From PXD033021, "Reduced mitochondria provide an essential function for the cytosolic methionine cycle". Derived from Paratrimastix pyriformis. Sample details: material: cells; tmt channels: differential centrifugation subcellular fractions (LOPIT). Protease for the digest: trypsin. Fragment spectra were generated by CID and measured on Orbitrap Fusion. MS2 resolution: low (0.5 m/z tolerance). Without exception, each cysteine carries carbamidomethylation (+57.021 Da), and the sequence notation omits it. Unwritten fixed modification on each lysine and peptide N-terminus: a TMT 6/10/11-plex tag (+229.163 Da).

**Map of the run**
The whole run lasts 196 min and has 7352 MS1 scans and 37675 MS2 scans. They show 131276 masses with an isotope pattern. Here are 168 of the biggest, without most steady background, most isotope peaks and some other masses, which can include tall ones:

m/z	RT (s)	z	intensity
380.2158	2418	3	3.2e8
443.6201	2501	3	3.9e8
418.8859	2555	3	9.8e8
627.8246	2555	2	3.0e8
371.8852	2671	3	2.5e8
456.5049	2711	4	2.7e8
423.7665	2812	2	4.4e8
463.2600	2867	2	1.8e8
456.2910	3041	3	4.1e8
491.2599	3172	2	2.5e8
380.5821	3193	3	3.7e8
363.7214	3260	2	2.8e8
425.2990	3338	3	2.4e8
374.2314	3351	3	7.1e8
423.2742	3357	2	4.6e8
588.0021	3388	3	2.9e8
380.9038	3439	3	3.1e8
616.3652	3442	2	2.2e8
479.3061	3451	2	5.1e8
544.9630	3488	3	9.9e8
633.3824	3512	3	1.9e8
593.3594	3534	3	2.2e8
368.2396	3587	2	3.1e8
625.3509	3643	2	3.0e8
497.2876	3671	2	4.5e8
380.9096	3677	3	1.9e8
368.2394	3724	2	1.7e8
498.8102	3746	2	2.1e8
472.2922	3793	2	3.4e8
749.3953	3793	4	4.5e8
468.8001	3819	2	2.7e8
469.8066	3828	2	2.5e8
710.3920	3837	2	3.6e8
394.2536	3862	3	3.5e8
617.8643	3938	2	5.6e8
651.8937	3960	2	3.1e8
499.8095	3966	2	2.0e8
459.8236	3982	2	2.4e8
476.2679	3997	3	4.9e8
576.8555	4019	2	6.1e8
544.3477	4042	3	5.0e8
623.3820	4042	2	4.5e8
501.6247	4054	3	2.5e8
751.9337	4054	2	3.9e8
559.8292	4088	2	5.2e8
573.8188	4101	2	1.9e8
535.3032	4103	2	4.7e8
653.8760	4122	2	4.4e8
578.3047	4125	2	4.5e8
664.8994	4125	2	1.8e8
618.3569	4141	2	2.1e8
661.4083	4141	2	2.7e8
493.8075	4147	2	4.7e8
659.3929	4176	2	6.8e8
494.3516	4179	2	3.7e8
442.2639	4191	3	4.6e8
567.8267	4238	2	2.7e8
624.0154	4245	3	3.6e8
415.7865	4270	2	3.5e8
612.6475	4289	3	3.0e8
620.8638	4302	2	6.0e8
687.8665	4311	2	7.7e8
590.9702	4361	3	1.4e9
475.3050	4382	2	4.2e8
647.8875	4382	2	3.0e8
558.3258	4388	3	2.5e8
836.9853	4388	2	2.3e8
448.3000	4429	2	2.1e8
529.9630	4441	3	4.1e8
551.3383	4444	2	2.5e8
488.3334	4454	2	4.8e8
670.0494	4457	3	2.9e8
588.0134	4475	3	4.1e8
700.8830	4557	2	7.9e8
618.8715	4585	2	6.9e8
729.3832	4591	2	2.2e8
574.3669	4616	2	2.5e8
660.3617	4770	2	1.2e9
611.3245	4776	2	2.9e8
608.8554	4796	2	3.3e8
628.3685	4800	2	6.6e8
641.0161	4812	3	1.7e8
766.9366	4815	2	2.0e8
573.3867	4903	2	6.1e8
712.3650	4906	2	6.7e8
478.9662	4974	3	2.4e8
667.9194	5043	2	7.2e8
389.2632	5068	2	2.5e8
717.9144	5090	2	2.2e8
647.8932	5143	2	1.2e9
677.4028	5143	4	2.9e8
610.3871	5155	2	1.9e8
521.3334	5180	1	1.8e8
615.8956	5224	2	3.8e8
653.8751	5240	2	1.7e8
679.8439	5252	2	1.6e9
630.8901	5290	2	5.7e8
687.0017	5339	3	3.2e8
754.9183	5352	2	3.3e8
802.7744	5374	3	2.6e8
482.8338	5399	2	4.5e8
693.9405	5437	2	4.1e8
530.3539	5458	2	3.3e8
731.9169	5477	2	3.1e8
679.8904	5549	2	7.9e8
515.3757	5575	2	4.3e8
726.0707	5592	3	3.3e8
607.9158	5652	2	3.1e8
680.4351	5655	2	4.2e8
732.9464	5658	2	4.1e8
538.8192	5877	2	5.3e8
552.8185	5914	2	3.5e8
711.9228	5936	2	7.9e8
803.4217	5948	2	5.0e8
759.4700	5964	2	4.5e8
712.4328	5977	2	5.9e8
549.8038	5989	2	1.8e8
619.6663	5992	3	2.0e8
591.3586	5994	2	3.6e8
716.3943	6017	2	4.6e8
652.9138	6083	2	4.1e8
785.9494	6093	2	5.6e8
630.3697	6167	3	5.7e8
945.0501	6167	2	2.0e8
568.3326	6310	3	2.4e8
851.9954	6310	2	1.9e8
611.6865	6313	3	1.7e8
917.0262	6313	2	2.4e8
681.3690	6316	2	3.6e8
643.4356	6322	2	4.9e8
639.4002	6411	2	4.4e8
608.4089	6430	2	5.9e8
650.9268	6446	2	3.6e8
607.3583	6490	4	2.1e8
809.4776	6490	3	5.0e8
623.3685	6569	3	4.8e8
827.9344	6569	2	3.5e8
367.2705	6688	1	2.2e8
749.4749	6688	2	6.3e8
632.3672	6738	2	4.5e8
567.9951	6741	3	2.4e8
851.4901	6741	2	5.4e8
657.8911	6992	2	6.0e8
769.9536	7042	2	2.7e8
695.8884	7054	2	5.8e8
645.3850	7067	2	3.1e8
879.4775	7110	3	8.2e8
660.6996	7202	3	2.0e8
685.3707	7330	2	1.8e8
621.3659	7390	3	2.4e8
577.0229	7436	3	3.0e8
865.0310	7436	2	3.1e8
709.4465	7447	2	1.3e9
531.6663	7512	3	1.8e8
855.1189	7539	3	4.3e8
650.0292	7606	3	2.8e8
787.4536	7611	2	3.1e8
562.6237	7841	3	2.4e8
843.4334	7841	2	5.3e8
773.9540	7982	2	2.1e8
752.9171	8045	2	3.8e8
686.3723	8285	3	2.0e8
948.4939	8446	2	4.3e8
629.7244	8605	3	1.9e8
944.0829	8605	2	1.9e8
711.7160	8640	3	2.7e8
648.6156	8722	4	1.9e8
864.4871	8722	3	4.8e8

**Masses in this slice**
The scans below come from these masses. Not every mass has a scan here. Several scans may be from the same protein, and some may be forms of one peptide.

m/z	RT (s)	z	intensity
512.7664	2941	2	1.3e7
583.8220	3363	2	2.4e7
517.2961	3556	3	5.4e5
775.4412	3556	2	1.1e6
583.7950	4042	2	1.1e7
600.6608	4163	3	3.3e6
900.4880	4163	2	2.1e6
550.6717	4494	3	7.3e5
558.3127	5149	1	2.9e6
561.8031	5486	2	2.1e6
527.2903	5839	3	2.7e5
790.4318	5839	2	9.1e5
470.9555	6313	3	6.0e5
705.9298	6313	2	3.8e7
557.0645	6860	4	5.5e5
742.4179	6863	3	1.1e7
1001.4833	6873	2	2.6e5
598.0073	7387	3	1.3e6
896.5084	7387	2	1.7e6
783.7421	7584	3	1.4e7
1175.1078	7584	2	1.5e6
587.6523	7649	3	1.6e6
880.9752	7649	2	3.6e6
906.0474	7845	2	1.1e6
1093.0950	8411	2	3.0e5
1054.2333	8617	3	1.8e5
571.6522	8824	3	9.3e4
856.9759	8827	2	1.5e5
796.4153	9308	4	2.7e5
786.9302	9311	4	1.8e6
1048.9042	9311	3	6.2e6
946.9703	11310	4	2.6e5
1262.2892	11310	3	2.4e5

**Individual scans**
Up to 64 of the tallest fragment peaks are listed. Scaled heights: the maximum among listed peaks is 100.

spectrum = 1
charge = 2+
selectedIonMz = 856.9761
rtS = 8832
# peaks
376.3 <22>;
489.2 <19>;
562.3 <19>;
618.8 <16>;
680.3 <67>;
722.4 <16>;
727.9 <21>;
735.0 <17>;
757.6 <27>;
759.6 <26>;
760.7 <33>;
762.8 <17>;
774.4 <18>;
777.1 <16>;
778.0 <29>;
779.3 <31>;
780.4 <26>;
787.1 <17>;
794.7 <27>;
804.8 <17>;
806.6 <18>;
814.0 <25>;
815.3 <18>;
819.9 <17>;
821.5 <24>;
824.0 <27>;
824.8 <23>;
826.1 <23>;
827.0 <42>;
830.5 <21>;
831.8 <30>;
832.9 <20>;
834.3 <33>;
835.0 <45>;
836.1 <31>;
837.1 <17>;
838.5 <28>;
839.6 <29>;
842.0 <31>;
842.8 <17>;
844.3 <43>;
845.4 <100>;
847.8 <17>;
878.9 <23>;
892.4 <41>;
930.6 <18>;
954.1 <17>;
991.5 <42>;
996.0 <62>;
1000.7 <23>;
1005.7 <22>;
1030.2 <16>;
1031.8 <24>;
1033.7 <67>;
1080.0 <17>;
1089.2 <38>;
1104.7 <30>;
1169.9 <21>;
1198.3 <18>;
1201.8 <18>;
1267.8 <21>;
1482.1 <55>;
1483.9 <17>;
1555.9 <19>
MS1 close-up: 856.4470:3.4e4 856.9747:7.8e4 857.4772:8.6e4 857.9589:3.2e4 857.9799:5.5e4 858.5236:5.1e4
Ranked matches:
#1 STFDVIVLYVDGR: 0.99
Peak assignments: 680.3 [b4]; 1033.7 [y9]; 991.5 [b7]; 892.4 [b6]; 779.3 [b5]; 1104.7 [b8]; 821.5 [y7]; 1267.8 [b9]; 847.8 [p-18^2]; 722.4 [y6]

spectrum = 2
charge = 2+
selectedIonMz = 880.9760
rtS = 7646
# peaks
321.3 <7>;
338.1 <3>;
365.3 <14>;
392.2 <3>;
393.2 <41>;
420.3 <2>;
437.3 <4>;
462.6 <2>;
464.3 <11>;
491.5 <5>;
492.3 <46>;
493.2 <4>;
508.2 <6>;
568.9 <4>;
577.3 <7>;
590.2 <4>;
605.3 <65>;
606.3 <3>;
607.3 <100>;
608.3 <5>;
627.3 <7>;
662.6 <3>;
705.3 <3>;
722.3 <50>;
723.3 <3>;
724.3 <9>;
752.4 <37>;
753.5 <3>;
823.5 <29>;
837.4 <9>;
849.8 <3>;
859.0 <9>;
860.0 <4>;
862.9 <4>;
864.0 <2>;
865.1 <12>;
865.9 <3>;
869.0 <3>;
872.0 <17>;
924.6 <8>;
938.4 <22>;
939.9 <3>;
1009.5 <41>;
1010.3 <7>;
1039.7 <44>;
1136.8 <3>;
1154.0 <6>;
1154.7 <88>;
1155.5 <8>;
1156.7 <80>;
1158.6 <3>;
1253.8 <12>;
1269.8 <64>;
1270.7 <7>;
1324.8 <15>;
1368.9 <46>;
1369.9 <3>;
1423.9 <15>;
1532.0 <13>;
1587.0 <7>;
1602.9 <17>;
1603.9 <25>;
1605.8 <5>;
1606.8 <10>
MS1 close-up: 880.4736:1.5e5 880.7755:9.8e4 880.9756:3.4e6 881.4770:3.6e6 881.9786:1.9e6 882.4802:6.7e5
Ranked matches:
#1 YVLFATDDVAVYR: 0.99
Peak assignments: 607.3 [y5]; 1154.7 [b8]; 1156.7 [y10]; 605.3 [b3]; 1269.8 [y11]; 722.3 [y6]; 1368.9 [y12]; 492.3 [b2]; 1039.7 [b7]; 393.2 [b1]; 1009.5 [y9]; 752.4 [b4]; 823.5 [b5]; 938.4 [y8]; 872.0 [p-18^2]; 1324.8 [b10]; 1423.9 [b11]; 365.3 [a1]; 1253.8 [b9]; 464.3 [a2]; 724.3 [a4]; 837.4 [y7]; 1155.5 [b8 isotope]; 924.6 [b6]; 1270.7 [y11 isotope]; 321.3 [y2-17]; 577.3 [a3]; 1587.0 [b12]; 508.2 [y4]; 608.3 [y5 isotope]; 437.3 [y3]; 590.2 [y5-17]; 493.2 [b2 isotope]; 1369.9 [y12 isotope]; 1136.8 [b8-18]; 723.3 [y6 isotope]; 338.1 [y2]; 753.5 [b4 isotope]; 705.3 [y6-17]; 606.3 [b3 isotope]; 420.3 [y3-17]

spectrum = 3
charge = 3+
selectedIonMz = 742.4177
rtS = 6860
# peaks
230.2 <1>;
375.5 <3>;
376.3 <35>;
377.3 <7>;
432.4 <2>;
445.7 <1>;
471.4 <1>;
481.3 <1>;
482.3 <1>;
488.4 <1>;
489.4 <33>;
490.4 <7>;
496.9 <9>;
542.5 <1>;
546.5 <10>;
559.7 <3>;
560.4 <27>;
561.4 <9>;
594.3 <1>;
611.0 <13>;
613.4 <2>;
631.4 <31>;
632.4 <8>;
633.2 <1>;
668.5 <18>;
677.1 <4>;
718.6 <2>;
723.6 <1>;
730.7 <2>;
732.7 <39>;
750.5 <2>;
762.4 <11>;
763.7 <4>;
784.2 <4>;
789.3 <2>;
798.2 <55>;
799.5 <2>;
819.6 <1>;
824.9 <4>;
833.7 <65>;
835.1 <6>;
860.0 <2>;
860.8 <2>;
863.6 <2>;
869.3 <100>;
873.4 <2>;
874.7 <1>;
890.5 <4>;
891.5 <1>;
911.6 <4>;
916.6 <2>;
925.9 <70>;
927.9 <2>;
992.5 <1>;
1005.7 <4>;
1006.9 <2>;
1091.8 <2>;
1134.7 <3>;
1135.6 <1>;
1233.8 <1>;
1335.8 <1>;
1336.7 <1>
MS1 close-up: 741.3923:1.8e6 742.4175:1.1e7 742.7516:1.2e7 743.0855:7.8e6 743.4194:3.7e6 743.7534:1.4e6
Ranked matches:
#1 NHLGVLEVEDQMAALK: 0.99
Peak assignments: 869.3 [b14^2]; 925.9 [b15^2]; 833.7 [b13^2]; 798.2 [b12^2]; 732.7 [b11^2]; 376.3 [y1]; 489.4 [y2]; 631.4 [y4]; 560.4 [y3]; 668.5 [b10^2]; 611.0 [b9^2]; 762.4 [y5]; 546.5 [b8^2]; 496.9 [b7^2]; 561.4 [y3 isotope]; 632.4 [y4 isotope]; 490.4 [y2 isotope]; 377.3 [y1 isotope]; 890.5 [y6]; 1005.7 [y7]; 1134.7 [y8]; 1006.9 [y7 isotope]; 1135.6 [y8 isotope]; 891.5 [y6 isotope]

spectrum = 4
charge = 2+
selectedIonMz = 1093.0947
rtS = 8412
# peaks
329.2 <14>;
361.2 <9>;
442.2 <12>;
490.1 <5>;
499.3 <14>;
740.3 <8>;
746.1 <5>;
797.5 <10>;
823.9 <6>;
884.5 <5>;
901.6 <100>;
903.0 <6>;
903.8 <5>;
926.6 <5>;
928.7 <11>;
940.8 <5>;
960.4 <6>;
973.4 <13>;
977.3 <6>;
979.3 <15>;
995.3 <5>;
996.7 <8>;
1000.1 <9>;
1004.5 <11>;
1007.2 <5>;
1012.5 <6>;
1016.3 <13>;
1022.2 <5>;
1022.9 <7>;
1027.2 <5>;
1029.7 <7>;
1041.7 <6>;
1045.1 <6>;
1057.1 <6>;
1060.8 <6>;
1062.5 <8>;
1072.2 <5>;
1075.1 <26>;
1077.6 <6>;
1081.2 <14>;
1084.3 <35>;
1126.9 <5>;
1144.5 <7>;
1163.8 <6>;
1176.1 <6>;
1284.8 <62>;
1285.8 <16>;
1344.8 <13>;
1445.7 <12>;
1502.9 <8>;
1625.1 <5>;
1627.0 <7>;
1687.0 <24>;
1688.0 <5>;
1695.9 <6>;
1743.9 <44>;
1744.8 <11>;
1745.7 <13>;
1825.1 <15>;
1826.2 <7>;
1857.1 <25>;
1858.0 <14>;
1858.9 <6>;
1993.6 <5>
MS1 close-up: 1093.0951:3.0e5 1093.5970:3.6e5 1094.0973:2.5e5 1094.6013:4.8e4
Ranked matches:
#1 VLGPSGTSLQDNLLAEWR: 0.99
Peak assignments: 901.6 [y7]; 1284.8 [b11]; 1743.9 [y16]; 1084.3 [p-18^2]; 1857.1 [y17]; 1687.0 [y15]; 1285.8 [b11 isotope]; 1825.1 [b16]; 1858.0 [y17 isotope]; 329.2 [b1]; 499.3 [b3]; 1016.3 [y8]; 1344.8 [y11]; 442.2 [b2]; 1445.7 [y12]; 928.7 [b8]; 1744.8 [y16 isotope]; 361.2 [y2]; 1502.9 [y13]; 740.3 [b6]; 1826.2 [b16 isotope]; 1144.5 [y9]; 1041.7 [b9]; 1695.9 [b15]; 1688.0 [y15 isotope]; 1625.1 [b14]; 884.5 [y7-17]; 490.1 [y3]

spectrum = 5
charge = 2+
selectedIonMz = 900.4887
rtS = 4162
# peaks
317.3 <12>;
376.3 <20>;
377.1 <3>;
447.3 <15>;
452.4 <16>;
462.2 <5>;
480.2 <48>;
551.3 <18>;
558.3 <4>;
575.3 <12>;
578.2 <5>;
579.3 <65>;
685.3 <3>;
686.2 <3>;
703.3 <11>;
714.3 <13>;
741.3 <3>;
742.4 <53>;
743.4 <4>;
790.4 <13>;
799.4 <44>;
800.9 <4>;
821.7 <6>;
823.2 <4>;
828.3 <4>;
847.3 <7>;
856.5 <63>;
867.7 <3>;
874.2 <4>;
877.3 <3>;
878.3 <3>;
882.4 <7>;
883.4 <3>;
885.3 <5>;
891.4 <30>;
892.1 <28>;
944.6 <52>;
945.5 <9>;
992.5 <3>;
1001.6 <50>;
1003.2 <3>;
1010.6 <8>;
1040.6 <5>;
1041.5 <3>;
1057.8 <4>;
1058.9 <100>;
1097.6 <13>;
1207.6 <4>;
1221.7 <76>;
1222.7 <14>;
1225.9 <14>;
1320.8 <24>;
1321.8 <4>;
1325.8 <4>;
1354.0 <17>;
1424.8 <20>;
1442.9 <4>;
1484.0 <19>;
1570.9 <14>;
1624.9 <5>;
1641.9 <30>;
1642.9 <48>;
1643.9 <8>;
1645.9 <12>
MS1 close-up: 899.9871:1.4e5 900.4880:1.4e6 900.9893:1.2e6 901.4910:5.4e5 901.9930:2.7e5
Ranked matches:
#1 SYVYGGPGSQQAK: 0.99
Peak assignments: 1058.9 [y9]; 1221.7 [y10]; 579.3 [b3]; 856.5 [b6]; 742.4 [b4]; 944.6 [y7]; 1001.6 [y8]; 480.2 [b2]; 799.4 [b5]; 891.4 [p-18^2]; 1320.8 [y11]; 376.3 [y1]; 1424.8 [b12]; 1484.0 [y12]; 551.3 [a3]; 452.4 [a2]; 447.3 [y2]; 1225.9 [b10]; 1222.7 [y10 isotope]; 1097.6 [b9]; 790.4 [y5]; 714.3 [a4]; 317.3 [b1]; 575.3 [y3]; 703.3 [y4]; 945.5 [y7 isotope]; 1010.6 [b8]; 462.2 [b2-18]; 1040.6 [y9-18]; 558.3 [y3-17]; 1321.8 [y11 isotope]; 1325.8 [a11]; 743.4 [b4 isotope]; 1207.6 [b10-18]; 1041.5 [y9-18 isotope]; 992.5 [b8-18]; 377.1 [y1 isotope]; 685.3 [y4-18]

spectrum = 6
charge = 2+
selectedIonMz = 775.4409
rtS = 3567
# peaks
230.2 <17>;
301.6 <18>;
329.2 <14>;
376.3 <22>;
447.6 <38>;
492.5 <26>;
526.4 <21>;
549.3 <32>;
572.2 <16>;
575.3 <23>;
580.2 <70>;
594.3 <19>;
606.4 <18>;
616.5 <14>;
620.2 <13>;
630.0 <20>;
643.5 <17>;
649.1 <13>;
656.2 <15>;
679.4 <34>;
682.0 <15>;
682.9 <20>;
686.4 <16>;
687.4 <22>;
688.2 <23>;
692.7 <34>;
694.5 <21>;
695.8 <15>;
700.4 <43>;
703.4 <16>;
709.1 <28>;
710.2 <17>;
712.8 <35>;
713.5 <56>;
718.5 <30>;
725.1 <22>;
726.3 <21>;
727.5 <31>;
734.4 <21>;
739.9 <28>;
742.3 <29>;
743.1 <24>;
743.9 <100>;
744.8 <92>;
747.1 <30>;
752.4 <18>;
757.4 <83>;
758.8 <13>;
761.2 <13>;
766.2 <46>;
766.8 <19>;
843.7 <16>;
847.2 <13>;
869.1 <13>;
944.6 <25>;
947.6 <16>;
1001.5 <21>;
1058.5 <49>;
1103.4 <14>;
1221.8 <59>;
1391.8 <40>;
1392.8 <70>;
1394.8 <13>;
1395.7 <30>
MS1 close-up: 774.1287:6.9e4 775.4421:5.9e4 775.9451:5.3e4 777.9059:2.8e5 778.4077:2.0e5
Compared with scan 5, the neutral mass is about 250.10 Da lighter. Recurring here: scan 5's y1, y2, y3, y7, y8, y9 and y10. Moved by the same mass: scan 5's b3 to 329.2 (b1 here), b5 to 549.3 (b3 here), b6 to 606.4 (b4 here).
Ranked matches:
#1 VYGGPGSQQAK: 0.99
Peak assignments: 1221.8 [y10]; 1058.5 [y9]; 766.2 [p-18^2]; 447.6 [y2]; 549.3 [b3]; 492.5 [b2 or y8-18^2]; 944.6 [y7]; 575.3 [y3]; 376.3 [y1]; 1001.5 [y8]; 606.4 [b4]; 703.4 [y4 or b5]; 329.2 [b1]

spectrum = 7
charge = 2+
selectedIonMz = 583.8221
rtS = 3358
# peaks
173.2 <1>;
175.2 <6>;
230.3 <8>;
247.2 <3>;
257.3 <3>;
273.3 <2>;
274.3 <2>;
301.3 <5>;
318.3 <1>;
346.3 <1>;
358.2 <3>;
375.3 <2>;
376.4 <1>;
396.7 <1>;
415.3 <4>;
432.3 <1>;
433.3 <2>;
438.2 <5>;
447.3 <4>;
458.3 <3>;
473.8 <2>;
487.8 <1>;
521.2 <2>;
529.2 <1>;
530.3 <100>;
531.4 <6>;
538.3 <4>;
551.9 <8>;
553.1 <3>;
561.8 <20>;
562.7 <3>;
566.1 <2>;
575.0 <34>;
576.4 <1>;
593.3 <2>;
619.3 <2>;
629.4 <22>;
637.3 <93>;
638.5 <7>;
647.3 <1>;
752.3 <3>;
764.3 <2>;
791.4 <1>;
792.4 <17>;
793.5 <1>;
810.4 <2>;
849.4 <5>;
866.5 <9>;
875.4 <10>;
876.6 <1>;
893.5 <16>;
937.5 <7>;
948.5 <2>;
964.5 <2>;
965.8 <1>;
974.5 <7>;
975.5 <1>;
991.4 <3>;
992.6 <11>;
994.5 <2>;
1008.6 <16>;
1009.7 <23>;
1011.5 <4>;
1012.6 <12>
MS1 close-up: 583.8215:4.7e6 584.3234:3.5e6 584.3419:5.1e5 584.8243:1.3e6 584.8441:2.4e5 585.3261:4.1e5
Ranked matches:
#1 ANDVYTVR: 0.99
Peak assignments: 530.3 [b3]; 637.3 [y5]; 575.0 [p-18^2]; 629.4 [b4]; 792.4 [b5]; 893.5 [b6]; 992.6 [b7]; 875.4 [b6-18]; 866.5 [y7]; 974.5 [b7-18]; 638.5 [y5 isotope]; 175.2 [y1]; 531.4 [b3 isotope]; 301.3 [b1]; 849.4 [y7-17]; 415.3 [b2]; 538.3 [y4]; 358.2 [y3-17]; 257.3 [y2-17]; 273.3 [a1]; 521.2 [y4-17]; 375.3 [y3]; 793.5 [b5 isotope]; 876.6 [b6-18 isotope]

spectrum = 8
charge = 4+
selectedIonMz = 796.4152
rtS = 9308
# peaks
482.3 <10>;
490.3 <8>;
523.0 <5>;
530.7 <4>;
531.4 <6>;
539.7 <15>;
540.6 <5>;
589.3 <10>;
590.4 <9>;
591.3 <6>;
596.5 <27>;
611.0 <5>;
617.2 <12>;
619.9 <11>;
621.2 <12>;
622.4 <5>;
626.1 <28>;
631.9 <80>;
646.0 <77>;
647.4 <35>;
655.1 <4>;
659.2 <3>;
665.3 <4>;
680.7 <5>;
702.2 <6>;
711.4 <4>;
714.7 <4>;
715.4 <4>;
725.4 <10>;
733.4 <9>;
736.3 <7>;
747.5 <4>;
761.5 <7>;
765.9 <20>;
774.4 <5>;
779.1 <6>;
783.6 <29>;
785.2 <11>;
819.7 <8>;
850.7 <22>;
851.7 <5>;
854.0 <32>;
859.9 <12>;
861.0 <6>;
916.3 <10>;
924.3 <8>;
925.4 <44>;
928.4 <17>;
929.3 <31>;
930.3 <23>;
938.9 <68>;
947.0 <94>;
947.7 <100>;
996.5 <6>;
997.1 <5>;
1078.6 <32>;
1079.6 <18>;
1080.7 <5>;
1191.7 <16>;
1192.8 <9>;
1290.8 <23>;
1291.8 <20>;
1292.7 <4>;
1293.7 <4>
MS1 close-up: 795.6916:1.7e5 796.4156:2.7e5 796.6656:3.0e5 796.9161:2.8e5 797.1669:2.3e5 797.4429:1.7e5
Ranked matches:
#1 FIMDNLDLVPSATAPADTPKPLSTTA with a calcium ion in place of two protons (+37.947 Da) (unlocalised): 0.40
#2 none of these: 0.60
Peak assignments: 947.0 [y17^2]; 646.0 [b9^2]; 1078.6 [b7]; 596.5 [b8^2]; 1290.8 [b9]; 850.7 [b5 or b14-18^2]; 1291.8 [b9 isotope]; 1079.6 [b7 isotope]; 1191.7 [b8]; 859.9 [b14^2]; 589.3 [y6]; 1192.8 [b8 isotope]; 733.4 [y12^2]; 819.7 [y14^2]; 490.3 [b2]

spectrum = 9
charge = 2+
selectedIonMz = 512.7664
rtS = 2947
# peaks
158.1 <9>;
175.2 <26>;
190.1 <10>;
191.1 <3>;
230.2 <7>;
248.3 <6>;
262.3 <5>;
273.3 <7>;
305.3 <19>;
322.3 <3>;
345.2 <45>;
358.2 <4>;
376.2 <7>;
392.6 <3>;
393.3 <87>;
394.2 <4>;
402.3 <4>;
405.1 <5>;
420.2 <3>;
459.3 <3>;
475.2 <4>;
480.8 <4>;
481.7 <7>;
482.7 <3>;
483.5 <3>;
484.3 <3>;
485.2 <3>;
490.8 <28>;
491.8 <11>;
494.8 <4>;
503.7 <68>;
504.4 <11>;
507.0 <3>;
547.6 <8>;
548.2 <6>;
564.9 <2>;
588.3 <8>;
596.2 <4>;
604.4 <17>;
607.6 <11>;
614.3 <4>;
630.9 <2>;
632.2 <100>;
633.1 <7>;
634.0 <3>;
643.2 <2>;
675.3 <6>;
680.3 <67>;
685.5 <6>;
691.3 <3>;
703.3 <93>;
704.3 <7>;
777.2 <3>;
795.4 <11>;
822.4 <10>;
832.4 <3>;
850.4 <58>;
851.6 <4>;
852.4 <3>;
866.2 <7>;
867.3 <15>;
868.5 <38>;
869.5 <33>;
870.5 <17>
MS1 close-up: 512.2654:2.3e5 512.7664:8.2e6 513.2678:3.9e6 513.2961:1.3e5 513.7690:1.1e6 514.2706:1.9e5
Ranked matches:
#1 DGTEAFR: 0.99
Peak assignments: 632.2 [b4]; 703.3 [b5]; 393.3 [y3]; 503.7 [p-18^2]; 680.3 [y6]; 850.4 [b6]; 345.2 [b1]; 175.2 [y1]; 305.3 [y2-17]; 822.4 [a6]; 158.1 [y1-17]; 376.2 [y3-17]; 633.1 [b4 isotope]; 704.3 [b5 isotope]; 394.2 [y3 isotope]; 851.6 [b6 isotope]; 402.3 [b2]; 475.2 [a3]; 614.3 [b4-18]; 322.3 [y2]; 485.2 [b3-18]; 832.4 [b6-18]

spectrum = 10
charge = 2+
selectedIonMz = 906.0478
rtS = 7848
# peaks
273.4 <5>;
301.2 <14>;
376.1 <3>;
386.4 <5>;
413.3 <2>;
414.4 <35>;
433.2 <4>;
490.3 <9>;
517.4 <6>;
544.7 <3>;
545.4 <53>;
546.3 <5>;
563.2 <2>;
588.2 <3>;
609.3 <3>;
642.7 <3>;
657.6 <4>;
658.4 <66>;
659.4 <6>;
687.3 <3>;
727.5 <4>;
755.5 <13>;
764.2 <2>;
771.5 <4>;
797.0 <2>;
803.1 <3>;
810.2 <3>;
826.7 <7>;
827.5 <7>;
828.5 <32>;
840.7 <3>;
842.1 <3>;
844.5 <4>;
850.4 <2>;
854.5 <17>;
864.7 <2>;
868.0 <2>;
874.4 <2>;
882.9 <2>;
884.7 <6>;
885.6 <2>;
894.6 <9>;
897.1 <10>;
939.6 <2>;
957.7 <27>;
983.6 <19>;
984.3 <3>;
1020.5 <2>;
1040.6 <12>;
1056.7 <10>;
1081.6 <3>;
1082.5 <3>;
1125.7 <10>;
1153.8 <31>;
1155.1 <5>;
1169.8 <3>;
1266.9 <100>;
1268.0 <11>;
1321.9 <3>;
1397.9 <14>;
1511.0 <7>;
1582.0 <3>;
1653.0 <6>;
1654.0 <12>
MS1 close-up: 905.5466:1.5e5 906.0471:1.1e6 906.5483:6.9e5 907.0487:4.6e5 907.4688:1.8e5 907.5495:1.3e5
Ranked matches:
#1 ALMPLVEGLPAGGK: 0.99
Peak assignments: 1266.9 [y11]; 658.4 [y5]; 545.4 [b3]; 414.4 [b2]; 828.5 [y7]; 1153.8 [b9]; 957.7 [y8]; 983.6 [b7]; 854.5 [b6]; 301.2 [b1]; 1397.9 [y12]; 755.5 [b5]; 1040.6 [b8]; 1268.0 [y11 isotope]; 1056.7 [y9]; 897.1 [p-18^2]; 1125.7 [a9]; 490.3 [y3]; 826.7 [a6]; 1511.0 [y13]; 659.4 [y5 isotope]; 517.4 [a3]; 546.3 [b3 isotope]; 386.4 [a2]; 273.4 [a1]; 771.5 [y6]; 433.2 [y2]; 727.5 [a5]; 1169.8 [y10]; 376.1 [y1]; 1321.9 [b11]; 939.6 [y8-18]

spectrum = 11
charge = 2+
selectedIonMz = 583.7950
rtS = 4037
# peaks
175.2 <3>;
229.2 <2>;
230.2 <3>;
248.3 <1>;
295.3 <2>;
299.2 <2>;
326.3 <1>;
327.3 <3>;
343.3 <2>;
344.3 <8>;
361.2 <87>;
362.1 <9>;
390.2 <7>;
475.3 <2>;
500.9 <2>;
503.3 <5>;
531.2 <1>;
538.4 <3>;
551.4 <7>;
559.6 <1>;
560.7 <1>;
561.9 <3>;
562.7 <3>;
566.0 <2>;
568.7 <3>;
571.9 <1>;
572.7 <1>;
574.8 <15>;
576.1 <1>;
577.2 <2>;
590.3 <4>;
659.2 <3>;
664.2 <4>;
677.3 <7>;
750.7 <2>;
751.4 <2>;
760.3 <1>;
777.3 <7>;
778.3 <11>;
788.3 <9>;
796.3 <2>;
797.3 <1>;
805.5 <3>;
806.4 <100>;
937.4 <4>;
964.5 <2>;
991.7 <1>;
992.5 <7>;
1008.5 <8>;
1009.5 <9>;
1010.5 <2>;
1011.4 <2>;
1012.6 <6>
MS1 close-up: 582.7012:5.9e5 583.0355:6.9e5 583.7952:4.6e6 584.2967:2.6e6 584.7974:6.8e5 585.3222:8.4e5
Ranked matches:
#1 CLSSEWR: 0.99
Peak assignments: 806.4 [b5]; 361.2 [y2]; 574.8 [p-18^2]; 778.3 [a5]; 362.1 [y2 isotope]; 788.3 [b5-18]; 344.3 [y2-17]; 992.5 [b6]; 390.2 [b1]; 677.3 [b4]; 777.3 [y6]; 503.3 [b2]; 664.2 [y5]; 590.3 [b3]; 659.2 [b4-18]; 175.2 [y1]; 964.5 [a6]

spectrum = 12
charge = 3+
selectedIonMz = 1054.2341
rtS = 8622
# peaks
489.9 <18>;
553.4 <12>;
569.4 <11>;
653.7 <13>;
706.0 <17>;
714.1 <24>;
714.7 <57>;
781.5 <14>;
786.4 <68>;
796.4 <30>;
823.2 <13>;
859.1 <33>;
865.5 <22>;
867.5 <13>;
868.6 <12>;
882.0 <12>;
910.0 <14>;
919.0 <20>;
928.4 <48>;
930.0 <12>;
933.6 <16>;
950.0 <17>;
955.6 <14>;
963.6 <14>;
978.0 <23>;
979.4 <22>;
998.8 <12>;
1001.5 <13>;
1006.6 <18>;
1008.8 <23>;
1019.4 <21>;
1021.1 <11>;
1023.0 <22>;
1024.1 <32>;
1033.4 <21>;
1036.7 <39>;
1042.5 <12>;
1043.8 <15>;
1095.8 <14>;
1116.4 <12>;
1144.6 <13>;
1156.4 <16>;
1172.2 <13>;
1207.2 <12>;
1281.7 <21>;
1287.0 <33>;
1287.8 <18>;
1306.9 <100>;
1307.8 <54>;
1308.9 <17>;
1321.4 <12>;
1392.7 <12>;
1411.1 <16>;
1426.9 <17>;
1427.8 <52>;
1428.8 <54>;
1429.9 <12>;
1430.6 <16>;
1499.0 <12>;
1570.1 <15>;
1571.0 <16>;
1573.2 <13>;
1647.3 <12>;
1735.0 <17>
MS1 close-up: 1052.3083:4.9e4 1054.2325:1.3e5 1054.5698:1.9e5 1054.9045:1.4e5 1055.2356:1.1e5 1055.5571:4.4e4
Ranked matches:
#1 FIM(ox)DNLDLVPSATAPADTPKPLSTTA: 0.90
Peak assignments: 1306.9 [b9]; 714.7 [y12^2]; 1428.8 [y12 isotope]; 1307.8 [b9 isotope]; 1427.8 [y12]; 928.4 [y17^2]; 1287.0 [b20^2]; 978.0 [y18^2]; 979.4 [b6]; 1043.8 [y8]; 1144.6 [y9]; 867.5 [b14^2]; 1392.7 [y25^2]

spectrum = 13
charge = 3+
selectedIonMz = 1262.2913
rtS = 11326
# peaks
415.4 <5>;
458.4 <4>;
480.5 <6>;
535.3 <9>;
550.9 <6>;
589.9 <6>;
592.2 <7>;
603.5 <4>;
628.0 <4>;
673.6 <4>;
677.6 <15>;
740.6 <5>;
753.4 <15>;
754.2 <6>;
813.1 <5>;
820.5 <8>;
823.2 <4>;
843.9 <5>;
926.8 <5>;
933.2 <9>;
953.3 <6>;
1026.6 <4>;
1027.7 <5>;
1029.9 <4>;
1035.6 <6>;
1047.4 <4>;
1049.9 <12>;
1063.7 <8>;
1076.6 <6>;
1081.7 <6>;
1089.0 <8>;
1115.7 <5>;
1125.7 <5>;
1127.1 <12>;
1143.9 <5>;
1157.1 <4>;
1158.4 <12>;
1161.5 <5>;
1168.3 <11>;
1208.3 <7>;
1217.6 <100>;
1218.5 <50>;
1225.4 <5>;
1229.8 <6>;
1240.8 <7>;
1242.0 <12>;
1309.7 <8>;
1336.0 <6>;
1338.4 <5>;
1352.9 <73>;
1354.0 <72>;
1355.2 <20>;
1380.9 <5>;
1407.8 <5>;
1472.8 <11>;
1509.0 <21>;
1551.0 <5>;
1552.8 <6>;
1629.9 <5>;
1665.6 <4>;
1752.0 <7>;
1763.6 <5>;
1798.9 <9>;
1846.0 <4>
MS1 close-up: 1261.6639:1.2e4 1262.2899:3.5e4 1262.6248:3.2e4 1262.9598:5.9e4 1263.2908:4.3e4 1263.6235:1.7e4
Ranked matches:
#1 VAFGSFDQTAVPVCTLPQYAYDVTTAAMQTFR: 0.90
Peak assignments: 1352.9 [b11 or y24^2]; 753.4 [y6]; 1063.7 [b8-18]; 1208.3 [y21-18^2]; 1240.8 [y11]; 1081.7 [b8]; 1125.7 [y10]; 1026.6 [y9]; 1846.0 [y16-17]; 673.6 [b5-18]

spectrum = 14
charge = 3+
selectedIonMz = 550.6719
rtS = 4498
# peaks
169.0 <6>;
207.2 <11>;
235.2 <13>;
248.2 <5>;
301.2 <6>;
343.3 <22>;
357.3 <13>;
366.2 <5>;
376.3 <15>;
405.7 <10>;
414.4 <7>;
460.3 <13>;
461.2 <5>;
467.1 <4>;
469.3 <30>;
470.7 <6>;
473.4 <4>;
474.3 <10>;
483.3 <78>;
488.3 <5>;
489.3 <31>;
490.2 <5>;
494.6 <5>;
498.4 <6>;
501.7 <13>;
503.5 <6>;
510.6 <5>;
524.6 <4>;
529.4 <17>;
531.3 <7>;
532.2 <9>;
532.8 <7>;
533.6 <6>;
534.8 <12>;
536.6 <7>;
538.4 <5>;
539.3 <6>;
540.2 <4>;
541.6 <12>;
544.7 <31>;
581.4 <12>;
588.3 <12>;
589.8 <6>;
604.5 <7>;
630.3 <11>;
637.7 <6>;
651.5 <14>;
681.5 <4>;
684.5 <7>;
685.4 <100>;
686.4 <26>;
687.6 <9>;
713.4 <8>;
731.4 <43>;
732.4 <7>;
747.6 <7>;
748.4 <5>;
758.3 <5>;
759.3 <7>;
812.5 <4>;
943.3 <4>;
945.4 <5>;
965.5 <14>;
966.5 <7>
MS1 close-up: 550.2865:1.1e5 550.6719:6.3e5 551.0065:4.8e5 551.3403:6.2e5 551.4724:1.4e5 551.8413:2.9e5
Ranked matches:
#1 DSVVTPHPVLK: 0.99
Peak assignments: 685.4 [y4]; 483.3 [b7^2]; 731.4 [b5]; 544.7 [p-18^3]; 489.3 [y2]; 686.4 [y4 isotope]; 343.3 [y4^2]; 376.3 [y1]; 965.5 [b7]; 460.3 [y6^2]; 357.3 [b5-18^2]; 581.4 [b9^2]; 588.3 [y3]; 630.3 [b4]; 405.7 [b6-18^2]; 474.3 [b7-18^2]; 532.2 [b8^2]; 713.4 [b5-18]; 531.3 [b3]; 732.4 [b5 isotope]; 966.5 [b7 isotope]; 366.2 [b5^2]; 490.2 [y2 isotope]

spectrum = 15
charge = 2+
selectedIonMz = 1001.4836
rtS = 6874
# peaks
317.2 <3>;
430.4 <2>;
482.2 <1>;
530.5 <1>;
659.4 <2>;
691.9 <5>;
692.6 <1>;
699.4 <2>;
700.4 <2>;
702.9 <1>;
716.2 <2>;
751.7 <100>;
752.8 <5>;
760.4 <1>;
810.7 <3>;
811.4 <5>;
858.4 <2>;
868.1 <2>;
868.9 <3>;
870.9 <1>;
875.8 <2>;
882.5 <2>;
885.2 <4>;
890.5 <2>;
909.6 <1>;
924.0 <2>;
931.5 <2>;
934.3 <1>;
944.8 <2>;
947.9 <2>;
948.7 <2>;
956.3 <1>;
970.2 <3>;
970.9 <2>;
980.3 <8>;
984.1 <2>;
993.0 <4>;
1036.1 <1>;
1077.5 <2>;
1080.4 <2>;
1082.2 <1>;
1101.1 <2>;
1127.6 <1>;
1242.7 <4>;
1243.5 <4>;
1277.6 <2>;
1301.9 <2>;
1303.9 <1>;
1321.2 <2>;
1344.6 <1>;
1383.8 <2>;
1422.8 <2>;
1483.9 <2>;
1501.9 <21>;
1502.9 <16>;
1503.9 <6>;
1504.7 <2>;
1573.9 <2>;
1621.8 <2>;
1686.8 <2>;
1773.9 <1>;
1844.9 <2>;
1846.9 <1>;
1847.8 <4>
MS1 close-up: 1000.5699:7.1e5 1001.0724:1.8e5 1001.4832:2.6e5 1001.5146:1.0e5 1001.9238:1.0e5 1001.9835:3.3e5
Ranked matches:
#1 SITQTYGFYTECFR: 0.90
Peak assignments: 1242.7 [y9]; 317.2 [b1]; 659.4 [b4]; 430.4 [b2]

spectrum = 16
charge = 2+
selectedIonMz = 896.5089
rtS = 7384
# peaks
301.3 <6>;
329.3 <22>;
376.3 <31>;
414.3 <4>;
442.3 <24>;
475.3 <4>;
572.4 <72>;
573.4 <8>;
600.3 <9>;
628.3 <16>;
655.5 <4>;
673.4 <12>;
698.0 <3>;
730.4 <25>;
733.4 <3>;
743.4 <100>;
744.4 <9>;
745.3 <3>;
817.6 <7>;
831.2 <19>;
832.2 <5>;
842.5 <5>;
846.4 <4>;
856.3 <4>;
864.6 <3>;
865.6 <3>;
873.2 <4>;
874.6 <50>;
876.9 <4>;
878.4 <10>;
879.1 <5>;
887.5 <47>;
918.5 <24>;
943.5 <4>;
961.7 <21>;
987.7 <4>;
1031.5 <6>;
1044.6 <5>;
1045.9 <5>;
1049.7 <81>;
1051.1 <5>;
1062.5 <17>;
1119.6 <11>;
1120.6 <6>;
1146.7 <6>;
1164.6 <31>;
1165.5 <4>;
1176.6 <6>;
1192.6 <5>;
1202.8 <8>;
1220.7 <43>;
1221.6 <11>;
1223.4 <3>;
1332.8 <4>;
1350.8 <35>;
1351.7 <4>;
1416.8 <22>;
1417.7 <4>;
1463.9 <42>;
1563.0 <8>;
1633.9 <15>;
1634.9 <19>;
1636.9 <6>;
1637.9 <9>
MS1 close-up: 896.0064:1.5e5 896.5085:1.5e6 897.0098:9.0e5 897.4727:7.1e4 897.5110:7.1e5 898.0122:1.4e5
Ranked matches:
#1 VLWDMSTGTPVK: 0.99
Peak assignments: 743.4 [b4]; 1049.7 [y8]; 572.4 [y3]; 874.6 [b5]; 887.5 [p-18^2]; 1220.7 [b9]; 1463.9 [y11]; 1350.8 [y10]; 376.3 [y1]; 1164.6 [y9]; 730.4 [y5]; 442.3 [b2]; 918.5 [y7]; 329.3 [b1]; 1416.8 [b11]; 961.7 [b6]; 831.2 [y6]; 1062.5 [b7]; 628.3 [b3]; 673.4 [y4]; 1119.6 [b8]; 1221.6 [b9 isotope]; 744.4 [b4 isotope]; 600.3 [a3]; 573.4 [y3 isotope]; 1202.8 [b9-18]; 1031.5 [y8-18]; 301.3 [a1]; 1146.7 [y9-18]; 1120.6 [b8 isotope]; 1192.6 [a9]; 832.2 [y6 isotope]; 1044.6 [b7-18]; 1351.7 [y10 isotope]; 655.5 [y4-18]; 846.4 [a5]; 1417.7 [b11 isotope]; 414.3 [a2]; 1165.5 [y9 isotope]; 1332.8 [y10-18]; 943.5 [b6-18]; 475.3 [y2]

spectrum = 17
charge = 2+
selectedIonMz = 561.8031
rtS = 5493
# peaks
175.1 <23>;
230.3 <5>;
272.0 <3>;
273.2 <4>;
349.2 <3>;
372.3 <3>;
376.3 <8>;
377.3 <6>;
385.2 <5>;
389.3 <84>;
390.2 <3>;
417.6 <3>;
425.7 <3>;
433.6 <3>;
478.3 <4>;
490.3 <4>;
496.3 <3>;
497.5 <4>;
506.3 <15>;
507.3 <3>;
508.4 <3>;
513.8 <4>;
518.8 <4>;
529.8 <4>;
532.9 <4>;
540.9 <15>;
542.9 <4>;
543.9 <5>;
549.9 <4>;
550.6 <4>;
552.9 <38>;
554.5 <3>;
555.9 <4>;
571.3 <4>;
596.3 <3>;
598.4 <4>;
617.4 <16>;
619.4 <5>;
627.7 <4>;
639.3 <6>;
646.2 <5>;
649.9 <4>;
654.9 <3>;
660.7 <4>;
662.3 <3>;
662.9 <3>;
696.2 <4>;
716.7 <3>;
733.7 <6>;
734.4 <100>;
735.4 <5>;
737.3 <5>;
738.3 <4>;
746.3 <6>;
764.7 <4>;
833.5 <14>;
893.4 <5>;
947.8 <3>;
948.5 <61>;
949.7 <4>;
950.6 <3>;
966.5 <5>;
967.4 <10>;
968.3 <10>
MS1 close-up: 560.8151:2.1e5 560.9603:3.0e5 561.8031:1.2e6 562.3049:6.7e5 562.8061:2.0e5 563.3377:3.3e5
Ranked matches:
#1 FEIDVDR: 0.90
Peak assignments: 734.4 [b4]; 389.3 [y3]; 948.5 [b6]; 552.9 [p-18^2]; 175.1 [y1]; 617.4 [y5]; 506.3 [b2]; 833.5 [b5]; 377.3 [b1]; 746.3 [y6]; 735.4 [b4 isotope]; 619.4 [b3]; 949.7 [b6 isotope]; 273.2 [y2-17]; 478.3 [a2]; 372.3 [y3-17]; 507.3 [b2 isotope]; 390.2 [y3 isotope]; 349.2 [a1]

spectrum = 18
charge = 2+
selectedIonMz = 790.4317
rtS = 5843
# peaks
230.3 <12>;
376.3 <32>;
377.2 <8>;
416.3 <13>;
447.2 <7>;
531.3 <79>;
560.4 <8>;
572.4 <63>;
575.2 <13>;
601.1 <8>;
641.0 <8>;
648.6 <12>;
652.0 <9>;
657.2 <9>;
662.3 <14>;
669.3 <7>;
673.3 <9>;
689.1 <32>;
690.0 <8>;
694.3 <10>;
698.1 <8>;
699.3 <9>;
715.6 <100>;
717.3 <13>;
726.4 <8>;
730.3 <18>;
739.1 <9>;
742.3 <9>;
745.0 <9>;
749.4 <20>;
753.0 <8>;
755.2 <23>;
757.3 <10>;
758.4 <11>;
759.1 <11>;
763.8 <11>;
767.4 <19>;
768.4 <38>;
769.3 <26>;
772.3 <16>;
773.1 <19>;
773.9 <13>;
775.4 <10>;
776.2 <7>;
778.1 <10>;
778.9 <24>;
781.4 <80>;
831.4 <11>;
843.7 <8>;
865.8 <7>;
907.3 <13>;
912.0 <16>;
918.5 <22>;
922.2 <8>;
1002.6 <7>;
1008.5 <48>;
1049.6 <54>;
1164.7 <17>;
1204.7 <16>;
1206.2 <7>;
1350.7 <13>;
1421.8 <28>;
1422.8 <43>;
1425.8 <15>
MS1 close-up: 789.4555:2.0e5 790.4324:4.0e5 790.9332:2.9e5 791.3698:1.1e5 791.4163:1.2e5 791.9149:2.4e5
Compared with scan 16, the neutral mass is about 212.15 Da lighter. Recurring here: that scan's y1, y3, y4, y5, y7, y8 and y9. Moved by the same mass: that scan's b4 to 531.3 (b2 here), b5 to 662.3 (b3 here), b6 to 749.4 (b4 here), b8 to 907.3 (b6 here), b9 to 1008.5 (b7 here).
Ranked matches:
#1 WDMSTGTPVK: 0.99
Peak assignments: 781.4 [p-18^2]; 531.3 [b2]; 572.4 [y3]; 1049.6 [y8]; 1008.5 [b7]; 376.3 [y1]; 918.5 [y7]; 749.4 [b4]; 730.3 [y5]; 1164.7 [y9]; 1204.7 [b9]; 662.3 [b3]; 416.3 [b1 or y6^2]; 907.3 [b6]; 673.3 [y4]; 377.2 [y1 isotope]

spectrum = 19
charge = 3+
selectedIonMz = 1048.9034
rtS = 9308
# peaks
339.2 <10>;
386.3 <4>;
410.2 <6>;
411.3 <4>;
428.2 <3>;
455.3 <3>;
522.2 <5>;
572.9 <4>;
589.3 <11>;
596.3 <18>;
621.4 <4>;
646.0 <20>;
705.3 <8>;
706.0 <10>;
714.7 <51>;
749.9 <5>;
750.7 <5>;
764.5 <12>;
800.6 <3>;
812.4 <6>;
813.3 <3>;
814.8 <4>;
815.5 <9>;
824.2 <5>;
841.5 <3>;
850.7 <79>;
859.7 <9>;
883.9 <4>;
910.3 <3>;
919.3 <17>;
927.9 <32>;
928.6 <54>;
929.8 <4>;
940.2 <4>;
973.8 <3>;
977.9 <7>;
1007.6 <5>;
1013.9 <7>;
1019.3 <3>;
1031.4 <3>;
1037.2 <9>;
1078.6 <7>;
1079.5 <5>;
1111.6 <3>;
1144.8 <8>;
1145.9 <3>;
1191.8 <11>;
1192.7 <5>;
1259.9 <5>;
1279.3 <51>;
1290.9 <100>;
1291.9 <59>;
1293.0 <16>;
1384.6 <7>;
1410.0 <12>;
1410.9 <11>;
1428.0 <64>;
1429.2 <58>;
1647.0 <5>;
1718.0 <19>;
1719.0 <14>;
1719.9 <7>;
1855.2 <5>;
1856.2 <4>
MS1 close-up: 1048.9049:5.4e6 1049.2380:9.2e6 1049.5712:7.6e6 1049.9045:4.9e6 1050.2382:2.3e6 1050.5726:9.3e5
Against scan 12, the neutral mass is about 15.99 Da lighter. The peaks in common include that scan's y9, y12, y12^2, y17^2 and y18^2. Shifted by that mass, divided by the ion's charge: that scan's b9 to 1290.9, b14^2 to 859.7.
Ranked matches:
#1 FIMDNLDLVPSATAPADTPKPLSTTA: 0.99
Peak assignments: 1290.9 [b9]; 850.7 [b14-18^2 or b5]; 1428.0 [y12]; 1291.9 [b9 isotope]; 1429.2 [y12 isotope]; 714.7 [y12^2]; 927.9 [y17^2]; 646.0 [b9^2]; 1718.0 [b14]; 919.3 [y17-18^2]; 1719.0 [b14 isotope]; 1410.0 [y12-18]; 589.3 [y6]; 1191.8 [b8]; 859.7 [b14^2]; 1144.8 [y9]; 977.9 [y18^2]; 1078.6 [b7]; 1192.7 [b8 isotope]; 749.9 [y13^2]; 1855.2 [y17]; 1647.0 [b13]; 1079.5 [b7 isotope]; 1259.9 [y10]; 824.2 [b13^2]; 1856.2 [y17 isotope]; 621.4 [b3]; 572.9 [y9^2]; 1145.9 [y9 isotope]; 800.6 [y14^2]

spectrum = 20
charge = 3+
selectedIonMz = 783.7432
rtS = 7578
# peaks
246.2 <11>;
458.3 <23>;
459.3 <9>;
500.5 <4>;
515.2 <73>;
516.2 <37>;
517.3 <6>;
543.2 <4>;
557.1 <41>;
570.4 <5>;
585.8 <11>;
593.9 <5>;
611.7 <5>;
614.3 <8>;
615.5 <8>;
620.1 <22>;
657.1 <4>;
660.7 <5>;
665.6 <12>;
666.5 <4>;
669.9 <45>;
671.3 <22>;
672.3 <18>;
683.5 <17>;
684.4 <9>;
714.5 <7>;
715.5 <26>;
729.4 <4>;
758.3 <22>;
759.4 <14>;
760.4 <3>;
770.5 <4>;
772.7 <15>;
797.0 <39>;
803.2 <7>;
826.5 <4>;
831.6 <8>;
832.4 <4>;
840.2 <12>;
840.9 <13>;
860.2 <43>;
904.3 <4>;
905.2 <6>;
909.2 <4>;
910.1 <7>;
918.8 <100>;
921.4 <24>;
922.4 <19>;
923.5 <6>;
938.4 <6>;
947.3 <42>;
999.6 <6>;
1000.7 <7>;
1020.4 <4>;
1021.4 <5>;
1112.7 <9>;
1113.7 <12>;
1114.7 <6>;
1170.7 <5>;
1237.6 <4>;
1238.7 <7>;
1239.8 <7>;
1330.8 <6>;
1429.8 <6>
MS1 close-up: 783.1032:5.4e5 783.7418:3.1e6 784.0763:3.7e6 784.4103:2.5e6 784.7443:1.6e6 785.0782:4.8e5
Ranked matches:
#1 VQLLSDNIGCVYSGVGPDAR: 0.99
Peak assignments: 515.2 [y5]; 947.3 [y18^2]; 921.4 [y9]; 458.3 [y4]; 671.3 [y7]; 758.3 [y8]; 683.5 [b4]; 759.4 [y8 isotope]; 665.6 [b10^2]; 840.2 [b13^2]; 246.2 [y2]; 1112.7 [b8]; 684.4 [b4 isotope]; 459.3 [y4 isotope]; 614.3 [y6]; 999.6 [b7]; 570.4 [b3]; 904.3 [y9-17]; 1237.6 [y12]; 1020.4 [y10]; 770.5 [b5]

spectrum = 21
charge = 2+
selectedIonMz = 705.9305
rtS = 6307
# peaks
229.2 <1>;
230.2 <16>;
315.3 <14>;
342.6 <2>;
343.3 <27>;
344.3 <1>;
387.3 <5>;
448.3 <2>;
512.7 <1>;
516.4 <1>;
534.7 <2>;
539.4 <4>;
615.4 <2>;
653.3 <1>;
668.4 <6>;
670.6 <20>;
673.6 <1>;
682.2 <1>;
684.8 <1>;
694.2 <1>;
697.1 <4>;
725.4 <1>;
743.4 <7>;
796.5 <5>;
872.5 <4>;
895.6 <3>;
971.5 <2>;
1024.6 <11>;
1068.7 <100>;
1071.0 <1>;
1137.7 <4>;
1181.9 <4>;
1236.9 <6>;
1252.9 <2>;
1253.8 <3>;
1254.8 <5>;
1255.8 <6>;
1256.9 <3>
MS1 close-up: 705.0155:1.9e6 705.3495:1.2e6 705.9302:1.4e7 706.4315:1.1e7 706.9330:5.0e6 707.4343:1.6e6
Ranked matches:
#1 LPVEQVEIVR: 0.99
Peak assignments: 1068.7 [y9]; 343.3 [b1]; 315.3 [a1]; 1024.6 [b7]; 743.4 [y6]; 1236.9 [b9]; 668.4 [b4]; 796.5 [b5]; 387.3 [y3]; 872.5 [y7]; 1137.7 [b8]; 697.1 [p-18^2]; 539.4 [b3]; 895.6 [b6]; 534.7 [y9^2]; 516.4 [y4]

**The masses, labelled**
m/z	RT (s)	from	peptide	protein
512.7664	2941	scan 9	DGTEAFR	Glycyl-tRNA synthetase 1 (A0ABQ8UH56)
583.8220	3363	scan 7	ANDVYTVR	Dipeptidyl aminopeptidase B (A0ABQ8UI67)
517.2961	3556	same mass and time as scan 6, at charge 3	VYGGPGSQQAK	Dipeptidyl aminopeptidase B (A0ABQ8UI67)
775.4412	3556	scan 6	VYGGPGSQQAK	Dipeptidyl aminopeptidase B (A0ABQ8UI67)
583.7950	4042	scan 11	CLSSEWR	Dipeptidyl aminopeptidase B (A0ABQ8UI67)
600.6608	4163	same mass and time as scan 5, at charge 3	SYVYGGPGSQQAK	Dipeptidyl aminopeptidase B (A0ABQ8UI67)
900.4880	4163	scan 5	SYVYGGPGSQQAK	Dipeptidyl aminopeptidase B (A0ABQ8UI67)
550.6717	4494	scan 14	DSVVTPHPVLK	Glycyl-tRNA synthetase 1 (A0ABQ8UH56)
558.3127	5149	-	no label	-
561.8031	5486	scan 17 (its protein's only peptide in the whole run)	FEIDVDR	Trimethylguanosine synthase (A0ABQ8UU17) (rests on one peptide)
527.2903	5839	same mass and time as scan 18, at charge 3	WDMSTGTPVK	Dipeptidyl aminopeptidase B (A0ABQ8UI67)
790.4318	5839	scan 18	WDMSTGTPVK	Dipeptidyl aminopeptidase B (A0ABQ8UI67)
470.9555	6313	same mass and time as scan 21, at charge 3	LPVEQVEIVR	Glycyl-tRNA synthetase 1 (A0ABQ8UH56)
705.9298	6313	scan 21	LPVEQVEIVR	Glycyl-tRNA synthetase 1 (A0ABQ8UH56)
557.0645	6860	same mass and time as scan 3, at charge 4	NHLGVLEVEDQMAALK	Dipeptidyl aminopeptidase B (A0ABQ8UI67)
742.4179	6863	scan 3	NHLGVLEVEDQMAALK	Dipeptidyl aminopeptidase B (A0ABQ8UI67)
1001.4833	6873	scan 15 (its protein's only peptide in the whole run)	SITQTYGFYTECFR	Serine/threonine-protein phosphatase (A0ABQ8UG76) (rests on one peptide)
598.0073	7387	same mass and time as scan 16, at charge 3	VLWDMSTGTPVK	Dipeptidyl aminopeptidase B (A0ABQ8UI67)
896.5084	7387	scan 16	VLWDMSTGTPVK	Dipeptidyl aminopeptidase B (A0ABQ8UI67)
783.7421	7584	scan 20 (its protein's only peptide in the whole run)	VQLLSDNIGCVYSGVGPDAR	Proteasome subunit alpha type (A0ABQ8UUW4) (rests on one peptide)
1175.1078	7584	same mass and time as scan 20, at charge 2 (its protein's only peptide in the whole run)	VQLLSDNIGCVYSGVGPDAR	Proteasome subunit alpha type (A0ABQ8UUW4) (rests on one peptide)
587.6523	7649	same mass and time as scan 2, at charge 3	YVLFATDDVAVYR	Dipeptidyl aminopeptidase B (A0ABQ8UI67)
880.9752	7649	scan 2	YVLFATDDVAVYR	Dipeptidyl aminopeptidase B (A0ABQ8UI67)
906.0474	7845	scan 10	ALMPLVEGLPAGGK	Membrane carrier 3 (B0F462)
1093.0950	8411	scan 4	VLGPSGTSLQDNLLAEWR	Glycyl-tRNA synthetase 1 (A0ABQ8UH56)
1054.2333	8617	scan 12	FIM(ox)DNLDLVPSATAPADTPKPLSTTA	Dipeptidyl aminopeptidase B (A0ABQ8UI67)
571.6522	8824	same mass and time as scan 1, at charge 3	STFDVIVLYVDGR	Dipeptidyl aminopeptidase B (A0ABQ8UI67)
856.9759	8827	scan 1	STFDVIVLYVDGR	Dipeptidyl aminopeptidase B (A0ABQ8UI67)
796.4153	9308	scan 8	FIMDNLDLVPSATAPADTPKPLSTTA with a calcium ion in place of two protons (+37.947 Da) (unlocalised) (only a guess)	Dipeptidyl aminopeptidase B (A0ABQ8UI67), if the peptide is right
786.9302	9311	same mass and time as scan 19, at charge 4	FIMDNLDLVPSATAPADTPKPLSTTA	Dipeptidyl aminopeptidase B (A0ABQ8UI67)
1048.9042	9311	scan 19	FIMDNLDLVPSATAPADTPKPLSTTA	Dipeptidyl aminopeptidase B (A0ABQ8UI67)
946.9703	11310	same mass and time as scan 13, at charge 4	VAFGSFDQTAVPVCTLPQYAYDVTTAAMQTFR	Dipeptidyl aminopeptidase B (A0ABQ8UI67)
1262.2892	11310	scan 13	VAFGSFDQTAVPVCTLPQYAYDVTTAAMQTFR	Dipeptidyl aminopeptidase B (A0ABQ8UI67)

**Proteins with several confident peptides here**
- Scans 1, 2, 3, 5, 6, 7, 11, 12, 13, 16, 18 and 19: 11 peptides of Dipeptidyl aminopeptidase B (PAPYR_5203, A0ABQ8UI67). These scans cover residues 151-163, 214-221, 269-300, 359-370, 575-587, 600-612, 627-642, 670-676 and 792-817 of its 817 residues. Scan 8 may belong here too.
- Scans 4, 9, 14 and 21: 4 peptides of Glycyl-tRNA synthetase 1 (PAPYR_6673, A0ABQ8UH56). These scans cover residues 34-51, 65-75, 90-96 and 147-156 of its 184 residues.